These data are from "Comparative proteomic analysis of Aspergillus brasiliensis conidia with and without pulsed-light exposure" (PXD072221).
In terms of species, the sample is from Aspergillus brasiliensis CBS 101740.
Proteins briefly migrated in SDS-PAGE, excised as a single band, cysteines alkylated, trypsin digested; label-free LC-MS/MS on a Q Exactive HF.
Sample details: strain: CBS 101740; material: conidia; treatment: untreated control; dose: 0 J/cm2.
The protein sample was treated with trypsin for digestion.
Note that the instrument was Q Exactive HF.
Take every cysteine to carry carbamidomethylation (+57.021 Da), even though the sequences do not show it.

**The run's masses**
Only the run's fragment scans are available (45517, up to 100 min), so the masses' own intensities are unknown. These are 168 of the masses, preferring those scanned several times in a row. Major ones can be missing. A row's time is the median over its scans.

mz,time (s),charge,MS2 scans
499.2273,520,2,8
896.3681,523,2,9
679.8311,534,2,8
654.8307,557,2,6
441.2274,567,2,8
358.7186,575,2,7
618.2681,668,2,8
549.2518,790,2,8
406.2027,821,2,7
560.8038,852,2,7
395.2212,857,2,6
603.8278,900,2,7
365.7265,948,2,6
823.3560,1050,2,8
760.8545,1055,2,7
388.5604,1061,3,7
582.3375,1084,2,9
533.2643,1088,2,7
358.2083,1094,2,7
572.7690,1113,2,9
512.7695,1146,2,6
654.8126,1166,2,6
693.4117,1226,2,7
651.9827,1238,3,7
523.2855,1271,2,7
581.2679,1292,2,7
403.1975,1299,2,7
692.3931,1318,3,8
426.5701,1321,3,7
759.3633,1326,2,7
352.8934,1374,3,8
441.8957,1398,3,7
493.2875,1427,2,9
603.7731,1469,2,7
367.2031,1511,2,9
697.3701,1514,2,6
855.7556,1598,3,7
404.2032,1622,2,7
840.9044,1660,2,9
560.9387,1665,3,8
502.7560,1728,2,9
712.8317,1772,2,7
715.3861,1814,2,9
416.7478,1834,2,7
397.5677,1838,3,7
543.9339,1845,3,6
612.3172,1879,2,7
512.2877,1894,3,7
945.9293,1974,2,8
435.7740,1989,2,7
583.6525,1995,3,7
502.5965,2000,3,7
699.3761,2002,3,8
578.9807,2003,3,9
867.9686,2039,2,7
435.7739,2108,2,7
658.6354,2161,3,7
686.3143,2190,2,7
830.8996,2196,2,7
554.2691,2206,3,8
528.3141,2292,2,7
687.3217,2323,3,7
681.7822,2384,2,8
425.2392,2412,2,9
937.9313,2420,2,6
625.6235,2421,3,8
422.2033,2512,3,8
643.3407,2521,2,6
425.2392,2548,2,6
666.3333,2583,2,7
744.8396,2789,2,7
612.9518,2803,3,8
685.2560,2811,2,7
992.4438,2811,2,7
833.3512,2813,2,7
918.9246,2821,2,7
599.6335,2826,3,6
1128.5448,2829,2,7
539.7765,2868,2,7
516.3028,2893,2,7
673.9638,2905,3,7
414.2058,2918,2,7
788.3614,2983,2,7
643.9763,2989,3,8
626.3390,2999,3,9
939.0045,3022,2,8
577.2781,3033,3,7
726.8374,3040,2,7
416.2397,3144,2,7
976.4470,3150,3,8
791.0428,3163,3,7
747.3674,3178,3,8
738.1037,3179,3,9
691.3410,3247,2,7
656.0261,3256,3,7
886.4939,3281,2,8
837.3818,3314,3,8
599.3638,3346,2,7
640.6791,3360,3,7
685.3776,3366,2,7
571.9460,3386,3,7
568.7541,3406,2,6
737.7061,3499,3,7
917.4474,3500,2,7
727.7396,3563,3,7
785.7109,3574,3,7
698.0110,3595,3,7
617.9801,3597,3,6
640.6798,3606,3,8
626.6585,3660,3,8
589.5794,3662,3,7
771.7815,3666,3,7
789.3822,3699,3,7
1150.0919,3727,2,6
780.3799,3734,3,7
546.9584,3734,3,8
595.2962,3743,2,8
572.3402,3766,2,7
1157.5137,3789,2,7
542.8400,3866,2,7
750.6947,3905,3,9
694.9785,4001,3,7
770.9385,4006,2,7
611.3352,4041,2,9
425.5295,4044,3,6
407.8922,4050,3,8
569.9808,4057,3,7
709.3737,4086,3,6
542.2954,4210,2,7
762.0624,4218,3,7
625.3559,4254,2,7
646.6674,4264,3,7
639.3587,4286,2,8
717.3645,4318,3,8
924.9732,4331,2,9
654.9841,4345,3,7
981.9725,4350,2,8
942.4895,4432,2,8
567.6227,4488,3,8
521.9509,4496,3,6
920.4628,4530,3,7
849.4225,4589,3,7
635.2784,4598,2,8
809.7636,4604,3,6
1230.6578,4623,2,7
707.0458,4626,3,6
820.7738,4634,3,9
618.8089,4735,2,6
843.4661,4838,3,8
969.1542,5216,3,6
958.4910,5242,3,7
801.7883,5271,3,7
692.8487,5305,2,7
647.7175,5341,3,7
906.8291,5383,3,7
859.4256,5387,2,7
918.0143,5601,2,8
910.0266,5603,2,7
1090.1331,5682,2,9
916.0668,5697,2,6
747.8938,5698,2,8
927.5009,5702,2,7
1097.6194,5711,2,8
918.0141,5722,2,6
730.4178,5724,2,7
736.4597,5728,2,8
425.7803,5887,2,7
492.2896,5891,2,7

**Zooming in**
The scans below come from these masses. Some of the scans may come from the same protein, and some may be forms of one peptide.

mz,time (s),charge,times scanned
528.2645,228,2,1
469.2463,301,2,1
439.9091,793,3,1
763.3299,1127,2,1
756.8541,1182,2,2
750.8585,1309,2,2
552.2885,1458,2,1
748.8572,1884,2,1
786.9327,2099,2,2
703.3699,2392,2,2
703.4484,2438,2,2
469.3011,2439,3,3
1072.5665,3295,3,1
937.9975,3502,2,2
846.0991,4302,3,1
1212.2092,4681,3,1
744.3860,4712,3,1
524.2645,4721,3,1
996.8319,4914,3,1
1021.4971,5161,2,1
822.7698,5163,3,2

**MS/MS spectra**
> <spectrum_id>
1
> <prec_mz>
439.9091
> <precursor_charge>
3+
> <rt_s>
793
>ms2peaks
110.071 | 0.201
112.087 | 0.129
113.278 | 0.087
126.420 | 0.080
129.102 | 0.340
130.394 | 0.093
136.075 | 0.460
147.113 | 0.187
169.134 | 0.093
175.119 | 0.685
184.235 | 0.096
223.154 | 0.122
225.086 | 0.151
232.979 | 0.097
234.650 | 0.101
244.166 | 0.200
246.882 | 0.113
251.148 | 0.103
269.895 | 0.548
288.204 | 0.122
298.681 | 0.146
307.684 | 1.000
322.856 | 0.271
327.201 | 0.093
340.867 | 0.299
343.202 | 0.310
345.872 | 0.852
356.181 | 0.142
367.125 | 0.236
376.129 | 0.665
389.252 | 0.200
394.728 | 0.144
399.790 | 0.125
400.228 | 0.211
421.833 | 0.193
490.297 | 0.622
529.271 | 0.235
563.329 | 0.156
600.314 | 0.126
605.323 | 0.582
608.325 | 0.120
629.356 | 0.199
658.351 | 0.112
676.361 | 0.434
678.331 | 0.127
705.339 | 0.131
Peptide call: RKDELADTTLR (secure)
Source protein: Uncharacterized protein (ASPBRDRAFT_58241, A0A1L9U9G7)
Fragment ions: 112.09 -> immonium R-NH3, 175.12 -> y1, 288.20 -> y2, 389.25 -> y3, 400.23 -> b3, 490.30 -> y4, 529.27 -> b4, 605.32 -> y5, 658.35 -> y6-H2O, 676.36 -> y6

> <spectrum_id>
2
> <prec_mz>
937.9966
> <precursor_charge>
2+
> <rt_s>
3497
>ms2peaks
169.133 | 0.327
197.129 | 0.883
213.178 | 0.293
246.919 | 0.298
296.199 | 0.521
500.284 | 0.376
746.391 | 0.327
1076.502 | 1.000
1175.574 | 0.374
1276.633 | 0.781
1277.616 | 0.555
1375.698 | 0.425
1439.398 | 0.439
Peptide call: VGFPVVTVSENPSNSTIK (probable)
Source protein: Aminopeptidase (ASPBRDRAFT_55767, A0A1L9UHS6)
Fragment ions: 169.13 -> int. PV-CO, 197.13 -> int. PV, 500.28 -> b5, 746.39 -> y7, 1076.50 -> y10, 1175.57 -> y11, 1276.63 -> y12, 1375.70 -> y13

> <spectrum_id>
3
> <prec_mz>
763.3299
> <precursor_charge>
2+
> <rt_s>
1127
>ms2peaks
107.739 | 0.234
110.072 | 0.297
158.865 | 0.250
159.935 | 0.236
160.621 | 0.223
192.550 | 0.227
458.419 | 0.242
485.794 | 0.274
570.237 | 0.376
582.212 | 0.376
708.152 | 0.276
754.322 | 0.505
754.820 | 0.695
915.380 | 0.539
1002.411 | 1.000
Peptide call: ELSGHSGYLSCCR (probable)
Source protein: Uncharacterized protein (ASPBRDRAFT_58241, A0A1L9U9G7)
Fragment ions: 110.07 -> immonium H, 570.24 -> y9^2, 582.21 -> y4, 754.32 -> precursor-H2O^2, 754.82 -> precursor-NH3^2, 915.38 -> y7, 1002.41 -> y8

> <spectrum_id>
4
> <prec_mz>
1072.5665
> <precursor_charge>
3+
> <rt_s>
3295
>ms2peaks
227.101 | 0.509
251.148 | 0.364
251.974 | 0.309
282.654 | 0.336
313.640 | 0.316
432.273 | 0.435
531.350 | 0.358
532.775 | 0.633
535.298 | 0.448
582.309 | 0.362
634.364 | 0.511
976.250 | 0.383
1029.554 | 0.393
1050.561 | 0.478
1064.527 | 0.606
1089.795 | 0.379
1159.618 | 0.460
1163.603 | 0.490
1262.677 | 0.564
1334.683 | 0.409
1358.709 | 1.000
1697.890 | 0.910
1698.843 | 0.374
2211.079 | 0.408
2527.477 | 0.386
Peptide call: IHNAVVSSQGAVVAANPEISLNQEQQVATIK (probable)
Source protein: Aminopeptidase (ASPBRDRAFT_55767, A0A1L9UHS6)
Fragment ions: 227.10 -> int. PE, 251.15 -> b2, 432.27 -> y4, 531.35 -> y5, 532.78 -> b11^2, 535.30 -> b5, 582.31 -> b12^2, 634.36 -> b6, 1029.55 -> b21^2, 1064.53 -> b11, 1163.60 -> b12, 1262.68 -> b13, 1334.68 -> b26-NH3^2, 1358.71 -> y12, 1697.89 -> y15

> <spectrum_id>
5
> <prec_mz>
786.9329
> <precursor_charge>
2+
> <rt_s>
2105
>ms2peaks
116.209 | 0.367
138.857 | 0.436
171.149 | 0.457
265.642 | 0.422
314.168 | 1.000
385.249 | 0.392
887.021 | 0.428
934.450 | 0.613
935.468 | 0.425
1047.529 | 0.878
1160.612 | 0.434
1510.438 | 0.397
Peptide call: VVDVLLDEKTSGAAR (probable)
Source protein: Aminopeptidase (ASPBRDRAFT_55767, A0A1L9UHS6)
Fragment ions: 171.15 -> a2, 314.17 -> b3, 934.45 -> y9, 1047.53 -> y10, 1160.61 -> y11

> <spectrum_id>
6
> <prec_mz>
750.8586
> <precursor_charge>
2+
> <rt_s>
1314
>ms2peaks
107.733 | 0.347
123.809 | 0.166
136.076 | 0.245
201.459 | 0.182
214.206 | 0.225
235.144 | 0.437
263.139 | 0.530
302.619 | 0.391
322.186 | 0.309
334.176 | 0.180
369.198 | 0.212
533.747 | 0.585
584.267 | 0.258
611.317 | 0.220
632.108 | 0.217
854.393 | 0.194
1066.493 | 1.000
Peptide call: VYATPDQDIEHGR (probable)
Source protein: Aminopeptidase (ASPBRDRAFT_55767, A0A1L9UHS6)
Fragment ions: 136.08 -> immonium Y, 235.14 -> a2, 263.14 -> b2, 334.18 -> b3, 369.20 -> y3, 533.75 -> y9^2, 584.27 -> y10^2, 611.32 -> y5, 1066.49 -> y9

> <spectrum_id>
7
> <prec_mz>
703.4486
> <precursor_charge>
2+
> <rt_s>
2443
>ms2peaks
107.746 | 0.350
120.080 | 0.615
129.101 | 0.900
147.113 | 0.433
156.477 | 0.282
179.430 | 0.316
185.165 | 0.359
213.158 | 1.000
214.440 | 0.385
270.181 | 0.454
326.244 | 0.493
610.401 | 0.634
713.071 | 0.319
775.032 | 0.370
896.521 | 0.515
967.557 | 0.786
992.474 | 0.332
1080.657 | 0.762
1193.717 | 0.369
Peptide call: LVIIAANTPPLRK (secure)
Source protein: Ribosomal protein eL8/eL30/eS12/Gadd45 domain-containing protein (ASPBRDRAFT_186548, A0A1L9U6N6)
Fragment ions: 129.10 -> y1-H2O, 147.11 -> y1, 185.17 -> a2, 213.16 -> b2, 326.24 -> b3, 610.40 -> y5, 896.52 -> y8, 967.56 -> y9, 1080.66 -> y10, 1193.72 -> y11

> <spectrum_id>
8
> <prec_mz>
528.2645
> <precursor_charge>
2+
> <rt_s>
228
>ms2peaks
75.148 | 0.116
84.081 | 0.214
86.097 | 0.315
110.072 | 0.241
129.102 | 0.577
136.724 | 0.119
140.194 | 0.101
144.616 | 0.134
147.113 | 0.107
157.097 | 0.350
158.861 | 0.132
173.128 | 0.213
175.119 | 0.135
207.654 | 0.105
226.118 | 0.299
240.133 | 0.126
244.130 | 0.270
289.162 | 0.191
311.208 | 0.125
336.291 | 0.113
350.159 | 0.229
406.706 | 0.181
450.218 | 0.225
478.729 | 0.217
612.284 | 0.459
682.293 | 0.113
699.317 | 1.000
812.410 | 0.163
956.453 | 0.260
Peptide call: VGSLSGHENR (secure)
Source protein: Uncharacterized protein (ASPBRDRAFT_58241, A0A1L9U9G7)
Fragment ions: 86.10 -> immonium L/I, 110.07 -> immonium H, 129.10 -> a2, 157.10 -> b2, 175.12 -> y1, 226.12 -> b3-H2O, 244.13 -> b3, 289.16 -> y2, 350.16 -> y6^2, 406.71 -> y7^2, 450.22 -> y8^2, 478.73 -> y9^2, 612.28 -> y5, 682.29 -> y6-NH3, 699.32 -> y6, 956.45 -> y9

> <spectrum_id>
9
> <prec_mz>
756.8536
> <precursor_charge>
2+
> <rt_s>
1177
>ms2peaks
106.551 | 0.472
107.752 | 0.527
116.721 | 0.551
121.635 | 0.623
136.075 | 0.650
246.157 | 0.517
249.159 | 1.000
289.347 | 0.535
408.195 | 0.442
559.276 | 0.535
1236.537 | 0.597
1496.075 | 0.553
Peptide call: YIATTQM[Oxidation]EPTDAR (probable)
Source protein: Aminopeptidase (ASPBRDRAFT_55767, A0A1L9UHS6)
Fragment ions: 136.08 -> immonium Y, 246.16 -> y2, 249.16 -> a2, 559.28 -> y5, 1236.54 -> y11

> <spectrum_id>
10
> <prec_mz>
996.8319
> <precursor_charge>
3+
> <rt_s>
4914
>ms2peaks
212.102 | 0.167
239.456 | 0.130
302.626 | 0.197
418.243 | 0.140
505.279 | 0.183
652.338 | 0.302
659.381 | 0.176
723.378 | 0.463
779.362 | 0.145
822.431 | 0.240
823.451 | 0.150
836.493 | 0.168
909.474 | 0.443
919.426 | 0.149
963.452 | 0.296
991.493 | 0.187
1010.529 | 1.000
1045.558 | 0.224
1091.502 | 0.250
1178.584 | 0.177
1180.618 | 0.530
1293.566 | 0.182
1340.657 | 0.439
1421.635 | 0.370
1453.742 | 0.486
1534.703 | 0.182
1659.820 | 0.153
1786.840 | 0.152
Peptide call: ADRELNTYQSDQILCGITSVAFSVSGR as its M+1 isotope (probable)
Source protein: Uncharacterized protein (ASPBRDRAFT_58241, A0A1L9U9G7)
Fragment ions: 418.24 -> y4, 505.28 -> y5, 652.34 -> y6, 723.38 -> y7, 822.43 -> y8, 909.47 -> y9, 963.45 -> b8, 1010.53 -> y10, 1091.50 -> b9, 1180.62 -> y12, 1293.57 -> b11, 1340.66 -> y13, 1421.64 -> b12, 1453.74 -> y14, 1534.70 -> b13

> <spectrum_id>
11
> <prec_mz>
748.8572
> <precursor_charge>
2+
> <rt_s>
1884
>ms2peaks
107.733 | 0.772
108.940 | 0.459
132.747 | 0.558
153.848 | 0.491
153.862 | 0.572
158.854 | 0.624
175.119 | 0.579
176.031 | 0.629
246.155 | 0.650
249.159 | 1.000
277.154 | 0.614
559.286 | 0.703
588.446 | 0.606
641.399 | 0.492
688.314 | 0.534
Peptide call: YIATTQMEPTDAR (probable)
Source protein: Aminopeptidase (ASPBRDRAFT_55767, A0A1L9UHS6)
Fragment ions: 175.12 -> y1, 246.16 -> y2, 249.16 -> a2, 277.15 -> b2, 559.29 -> y5, 688.31 -> y6

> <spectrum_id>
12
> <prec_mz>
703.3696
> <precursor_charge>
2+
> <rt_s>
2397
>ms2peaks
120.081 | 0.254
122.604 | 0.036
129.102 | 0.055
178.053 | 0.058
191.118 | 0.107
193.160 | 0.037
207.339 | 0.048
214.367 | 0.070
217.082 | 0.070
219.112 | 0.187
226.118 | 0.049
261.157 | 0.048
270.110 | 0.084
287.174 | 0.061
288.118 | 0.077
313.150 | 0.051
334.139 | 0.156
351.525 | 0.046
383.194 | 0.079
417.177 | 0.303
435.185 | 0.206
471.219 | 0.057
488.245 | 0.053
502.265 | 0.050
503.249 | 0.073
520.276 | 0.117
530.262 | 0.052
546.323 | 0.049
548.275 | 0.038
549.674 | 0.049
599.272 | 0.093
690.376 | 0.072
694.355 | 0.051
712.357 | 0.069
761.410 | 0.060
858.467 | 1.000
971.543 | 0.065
Peptide call: FADTIPAGSSAQLK (secure)
Source protein: Aminopeptidase (ASPBRDRAFT_55767, A0A1L9UHS6)
Fragment ions: 120.08 -> immonium F, 129.10 -> y1-H2O, 191.12 -> a2, 217.08 -> int. DT, 219.11 -> b2, 226.12 -> int. PAG, 270.11 -> int. ADT-H2O, 288.12 -> int. ADT, 313.15 -> int. PAGS, 334.14 -> b3, 417.18 -> b4-H2O, 435.19 -> b4, 471.22 -> int. PAGSSA, 520.28 -> a5, 530.26 -> b5-H2O, 546.32 -> y5, 548.28 -> b5, 690.38 -> y7, 694.36 -> precursor-H2O^2, 761.41 -> y8, 858.47 -> y9, 971.54 -> y10

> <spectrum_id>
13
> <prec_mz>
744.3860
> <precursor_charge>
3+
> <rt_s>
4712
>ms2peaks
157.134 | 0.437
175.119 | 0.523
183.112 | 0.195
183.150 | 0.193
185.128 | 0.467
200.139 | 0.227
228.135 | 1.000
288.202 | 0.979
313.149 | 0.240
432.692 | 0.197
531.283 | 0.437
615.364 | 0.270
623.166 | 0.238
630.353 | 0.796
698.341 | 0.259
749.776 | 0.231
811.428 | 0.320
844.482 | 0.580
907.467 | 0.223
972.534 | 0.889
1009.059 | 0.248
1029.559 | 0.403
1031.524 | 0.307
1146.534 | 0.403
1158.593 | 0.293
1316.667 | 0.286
Peptide call: no reliable match

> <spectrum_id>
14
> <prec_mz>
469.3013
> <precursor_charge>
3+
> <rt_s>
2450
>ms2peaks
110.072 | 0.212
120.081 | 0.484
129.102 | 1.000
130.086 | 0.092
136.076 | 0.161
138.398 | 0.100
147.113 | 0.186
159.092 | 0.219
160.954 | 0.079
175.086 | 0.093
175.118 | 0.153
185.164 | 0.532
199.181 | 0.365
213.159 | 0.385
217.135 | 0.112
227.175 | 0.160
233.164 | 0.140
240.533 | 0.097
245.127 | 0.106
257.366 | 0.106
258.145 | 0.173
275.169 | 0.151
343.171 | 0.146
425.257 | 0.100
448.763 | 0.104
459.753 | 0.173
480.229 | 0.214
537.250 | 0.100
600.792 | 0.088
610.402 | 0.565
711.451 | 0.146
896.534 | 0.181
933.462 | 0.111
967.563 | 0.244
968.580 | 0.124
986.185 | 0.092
The same neutral mass as scan 7, at another charge and at about the same time. The peaks in common include that scan's b2, y1, y5, y8 and y9.
Peptide call: LVIIAANTPPLRK (secure)
Source protein: Ribosomal protein eL8/eL30/eS12/Gadd45 domain-containing protein (ASPBRDRAFT_186548, A0A1L9U6N6)
Fragment ions: 129.10 -> y1-H2O, 130.09 -> y1-NH3, 147.11 -> y1, 185.16 -> a2, 213.16 -> b2, 610.40 -> y5, 711.45 -> y6, 896.53 -> y8, 967.56 -> y9

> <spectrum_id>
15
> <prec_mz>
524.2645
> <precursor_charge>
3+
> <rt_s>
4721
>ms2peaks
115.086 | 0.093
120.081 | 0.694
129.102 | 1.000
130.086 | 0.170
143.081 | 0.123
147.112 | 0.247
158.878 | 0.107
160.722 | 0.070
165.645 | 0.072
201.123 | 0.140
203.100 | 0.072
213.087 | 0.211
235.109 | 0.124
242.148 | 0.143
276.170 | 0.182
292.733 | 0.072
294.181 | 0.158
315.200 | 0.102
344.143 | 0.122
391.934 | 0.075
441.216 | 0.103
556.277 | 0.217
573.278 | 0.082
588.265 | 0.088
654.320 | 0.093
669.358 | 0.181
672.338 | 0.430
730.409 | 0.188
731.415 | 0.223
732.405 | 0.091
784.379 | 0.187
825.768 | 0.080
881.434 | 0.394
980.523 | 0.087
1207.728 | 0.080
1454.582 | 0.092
Peptide call: EGEFKVPDLDFFK (secure)
Source protein: Aminopeptidase (ASPBRDRAFT_55767, A0A1L9UHS6)
Fragment ions: 120.08 -> immonium F, 129.10 -> y1-H2O, 130.09 -> y1-NH3, 147.11 -> y1, 213.09 -> int. PD, 276.17 -> y2-H2O, 294.18 -> y2, 344.14 -> int. DLD, 441.22 -> y7^2, 556.28 -> y4, 573.28 -> b5-H2O, 588.27 -> int. PDLDF, 669.36 -> y5, 672.34 -> b6-H2O, 784.38 -> y6, 881.43 -> y7, 980.52 -> y8

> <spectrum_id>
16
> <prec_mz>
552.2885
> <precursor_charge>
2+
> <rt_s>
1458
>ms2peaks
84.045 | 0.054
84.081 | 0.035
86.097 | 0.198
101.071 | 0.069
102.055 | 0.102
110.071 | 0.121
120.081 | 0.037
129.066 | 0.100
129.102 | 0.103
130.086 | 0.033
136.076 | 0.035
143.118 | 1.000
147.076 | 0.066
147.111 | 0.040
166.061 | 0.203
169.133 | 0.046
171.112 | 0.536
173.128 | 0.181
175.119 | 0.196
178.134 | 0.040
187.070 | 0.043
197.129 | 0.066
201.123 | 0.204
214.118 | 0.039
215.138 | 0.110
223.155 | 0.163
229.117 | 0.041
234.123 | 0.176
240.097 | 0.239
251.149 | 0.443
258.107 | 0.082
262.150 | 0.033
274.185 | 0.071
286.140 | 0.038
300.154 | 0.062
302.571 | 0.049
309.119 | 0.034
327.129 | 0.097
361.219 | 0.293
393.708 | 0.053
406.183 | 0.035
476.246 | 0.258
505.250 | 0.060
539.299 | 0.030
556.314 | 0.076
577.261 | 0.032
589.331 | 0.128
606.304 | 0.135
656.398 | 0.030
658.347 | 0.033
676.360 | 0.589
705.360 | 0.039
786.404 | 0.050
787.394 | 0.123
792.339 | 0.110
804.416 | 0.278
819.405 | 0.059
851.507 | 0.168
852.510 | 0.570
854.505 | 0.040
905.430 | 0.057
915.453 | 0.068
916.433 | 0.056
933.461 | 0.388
Peptide call: AVEQSLDSVR (secure)
Source protein: Aminopeptidase (ASPBRDRAFT_55767, A0A1L9UHS6)
Fragment ions: 84.05 -> immonium E-H2O, 86.10 -> immonium L/I, 101.07 -> immonium Q, 102.06 -> immonium E, 143.12 -> a2, 171.11 -> b2, 173.13 -> int. SL-CO, 175.12 -> y1, 201.12 -> int. SL, 229.12 -> int. VE, 240.10 -> int. EQ-H2O, 258.11 -> int. EQ, 274.19 -> y2, 300.15 -> b3, 361.22 -> y3, 393.71 -> y7-H2O^2, 476.25 -> y4, 589.33 -> y5, 658.35 -> y6-H2O, 676.36 -> y6, 786.40 -> y7-H2O, 787.39 -> y7-NH3, 804.42 -> y7, 915.45 -> y8-H2O, 916.43 -> y8-NH3, 933.46 -> y8

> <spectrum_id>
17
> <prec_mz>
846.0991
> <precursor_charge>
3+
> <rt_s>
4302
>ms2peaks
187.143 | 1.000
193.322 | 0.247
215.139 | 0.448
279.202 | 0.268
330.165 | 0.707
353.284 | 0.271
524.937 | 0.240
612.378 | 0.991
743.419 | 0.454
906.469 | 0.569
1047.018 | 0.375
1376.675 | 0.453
Peptide call: TLDLASSDEVKNQDIYMPLGGLR as its M+1 isotope (probable)
Source protein: Aminopeptidase (ASPBRDRAFT_55767, A0A1L9UHS6)
Fragment ions: 187.14 -> a2, 215.14 -> b2, 330.17 -> b3, 612.38 -> y6, 743.42 -> y7, 906.47 -> y8, 1047.02 -> y19^2, 1376.68 -> y12

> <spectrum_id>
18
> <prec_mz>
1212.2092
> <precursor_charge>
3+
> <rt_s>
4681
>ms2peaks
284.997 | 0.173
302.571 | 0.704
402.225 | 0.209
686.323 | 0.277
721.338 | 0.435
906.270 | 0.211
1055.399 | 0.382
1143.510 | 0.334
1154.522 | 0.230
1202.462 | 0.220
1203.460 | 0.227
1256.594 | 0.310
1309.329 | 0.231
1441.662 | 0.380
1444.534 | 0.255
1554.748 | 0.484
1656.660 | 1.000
Peptide call: AVQTFAGHESDINAIQFFPDGNAFGTGSDDTSCR as its M+2 isotope (uncertain)
Source protein: Uncharacterized protein (ASPBRDRAFT_58241, A0A1L9U9G7), if the peptide is right
Fragment ions: 721.34 -> b14^2, 1055.40 -> y10, 1143.51 -> b11, 1202.46 -> y11, 1203.46 -> y11 isotope, 1256.59 -> b12, 1441.66 -> b14, 1554.75 -> b15, 1656.66 -> y16

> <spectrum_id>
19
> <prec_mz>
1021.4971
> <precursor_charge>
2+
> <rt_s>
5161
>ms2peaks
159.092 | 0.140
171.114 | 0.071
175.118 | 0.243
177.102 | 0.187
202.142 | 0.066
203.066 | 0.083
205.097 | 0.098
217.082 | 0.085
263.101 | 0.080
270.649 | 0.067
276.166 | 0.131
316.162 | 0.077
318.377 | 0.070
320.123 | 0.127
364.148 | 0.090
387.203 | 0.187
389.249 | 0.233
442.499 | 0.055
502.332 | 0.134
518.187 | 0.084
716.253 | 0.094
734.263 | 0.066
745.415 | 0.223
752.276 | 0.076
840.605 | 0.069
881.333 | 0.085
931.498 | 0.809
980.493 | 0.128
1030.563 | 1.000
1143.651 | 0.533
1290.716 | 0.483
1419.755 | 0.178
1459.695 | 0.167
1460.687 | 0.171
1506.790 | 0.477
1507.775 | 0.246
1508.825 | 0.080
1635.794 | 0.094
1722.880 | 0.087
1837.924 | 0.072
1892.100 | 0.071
Peptide call: GFDSESEFIVWNEILTR (secure)
Source protein: Aminopeptidase (ASPBRDRAFT_55767, A0A1L9UHS6)
Fragment ions: 159.09 -> immonium W, 175.12 -> y1, 177.10 -> a2, 203.07 -> int. DS, 205.10 -> b2, 217.08 -> int. SE, 263.10 -> int. FD, 276.17 -> y2, 320.12 -> b3, 364.15 -> int. SEF, 389.25 -> y3, 502.33 -> y4, 518.19 -> b5-H2O, 734.26 -> b7-H2O, 745.42 -> y6, 752.28 -> b7, 881.33 -> b8-H2O, 931.50 -> y7, 1030.56 -> y8, 1143.65 -> y9, 1290.72 -> y10, 1419.76 -> y11, 1506.79 -> y12, 1722.88 -> y14

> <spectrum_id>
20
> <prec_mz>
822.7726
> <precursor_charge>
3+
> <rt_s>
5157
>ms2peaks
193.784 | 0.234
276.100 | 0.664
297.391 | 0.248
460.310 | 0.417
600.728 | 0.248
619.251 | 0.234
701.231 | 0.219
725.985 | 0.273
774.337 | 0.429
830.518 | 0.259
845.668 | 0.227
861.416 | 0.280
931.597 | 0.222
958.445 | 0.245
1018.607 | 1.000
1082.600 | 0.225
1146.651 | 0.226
Peptide call: AGM[Oxidation]IADAGALAASGFQSTSGLLSLLK (probable)
Source protein: Aminopeptidase (ASPBRDRAFT_55767, A0A1L9UHS6)
Fragment ions: 276.10 -> b3, 460.31 -> y4, 774.34 -> b9, 830.52 -> y8, 931.60 -> y9, 958.45 -> b11, 1018.61 -> y10, 1146.65 -> y11

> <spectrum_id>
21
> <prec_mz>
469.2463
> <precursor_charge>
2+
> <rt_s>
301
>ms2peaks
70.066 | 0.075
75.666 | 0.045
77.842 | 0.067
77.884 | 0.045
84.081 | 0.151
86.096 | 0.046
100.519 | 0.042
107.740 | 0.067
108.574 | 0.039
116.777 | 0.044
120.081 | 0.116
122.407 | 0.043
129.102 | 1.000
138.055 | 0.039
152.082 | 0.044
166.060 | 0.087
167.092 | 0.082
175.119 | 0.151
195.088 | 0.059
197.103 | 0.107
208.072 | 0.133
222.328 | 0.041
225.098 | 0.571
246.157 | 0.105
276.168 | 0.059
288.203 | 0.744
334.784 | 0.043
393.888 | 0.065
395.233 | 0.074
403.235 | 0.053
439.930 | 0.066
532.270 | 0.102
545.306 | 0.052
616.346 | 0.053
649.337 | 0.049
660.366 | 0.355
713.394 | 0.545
Peptide call: SHPAGIEAR (secure)
Source protein: Aminopeptidase (ASPBRDRAFT_55767, A0A1L9UHS6)
Fragment ions: 70.07 -> immonium P, 86.10 -> immonium L/I, 175.12 -> y1, 197.10 -> a2, 225.10 -> b2, 246.16 -> y2, 545.31 -> y5, 616.35 -> y6, 713.39 -> y7

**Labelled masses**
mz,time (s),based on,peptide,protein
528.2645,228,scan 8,VGSLSGHENR,Uncharacterized protein (A0A1L9U9G7)
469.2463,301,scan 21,SHPAGIEAR,Aminopeptidase (A0A1L9UHS6)
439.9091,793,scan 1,RKDELADTTLR,Uncharacterized protein (A0A1L9U9G7)
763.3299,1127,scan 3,ELSGHSGYLSCCR,Uncharacterized protein (A0A1L9U9G7)
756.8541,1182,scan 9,YIATTQM[Oxidation]EPTDAR,Aminopeptidase (A0A1L9UHS6)
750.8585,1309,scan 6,VYATPDQDIEHGR,Aminopeptidase (A0A1L9UHS6)
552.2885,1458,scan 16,AVEQSLDSVR,Aminopeptidase (A0A1L9UHS6)
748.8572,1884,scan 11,YIATTQMEPTDAR,Aminopeptidase (A0A1L9UHS6)
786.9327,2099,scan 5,VVDVLLDEKTSGAAR,Aminopeptidase (A0A1L9UHS6)
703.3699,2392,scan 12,FADTIPAGSSAQLK,Aminopeptidase (A0A1L9UHS6)
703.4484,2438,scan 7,LVIIAANTPPLRK,Ribosomal protein eL8/eL30/eS12/Gadd45 domain-containing protein (A0A1L9U6N6)
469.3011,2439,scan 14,LVIIAANTPPLRK,Ribosomal protein eL8/eL30/eS12/Gadd45 domain-containing protein (A0A1L9U6N6)
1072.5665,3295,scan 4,IHNAVVSSQGAVVAANPEISLNQEQQVATIK,Aminopeptidase (A0A1L9UHS6)
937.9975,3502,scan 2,VGFPVVTVSENPSNSTIK,Aminopeptidase (A0A1L9UHS6)
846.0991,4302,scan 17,TLDLASSDEVKNQDIYMPLGGLR as its M+1 isotope,Aminopeptidase (A0A1L9UHS6)
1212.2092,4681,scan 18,AVQTFAGHESDINAIQFFPDGNAFGTGSDDTSCR as its M+2 isotope (uncertain),"Uncharacterized protein (A0A1L9U9G7), if the peptide is right"
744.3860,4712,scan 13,unknown,-
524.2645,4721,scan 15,EGEFKVPDLDFFK,Aminopeptidase (A0A1L9UHS6)
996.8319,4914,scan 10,ADRELNTYQSDQILCGITSVAFSVSGR as its M+1 isotope,Uncharacterized protein (A0A1L9U9G7)
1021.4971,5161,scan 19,GFDSESEFIVWNEILTR,Aminopeptidase (A0A1L9UHS6)
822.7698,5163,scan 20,AGM[Oxidation]IADAGALAASGFQSTSGLLSLLK,Aminopeptidase (A0A1L9UHS6)

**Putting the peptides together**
- Scans 1, 3, 8 and 10: 4 peptides of Uncharacterized protein (ASPBRDRAFT_58241, A0A1L9U9G7). These scans cover residues 30-40, 148-160, 268-294 and 316-325 of its 352 residues. Scan 18 may belong here too.
- Scans 2, 4, 5, 6, 9, 11, 12, 15, 16, 17, 19, 20 and 21: 12 peptides of Aminopeptidase (ASPBRDRAFT_55767, A0A1L9UHS6). These scans cover residues 70-114, 142-154, 234-246, 295-309, 468-485, 528-540, 576-618, 758-789 and 846-855 of its 881 residues.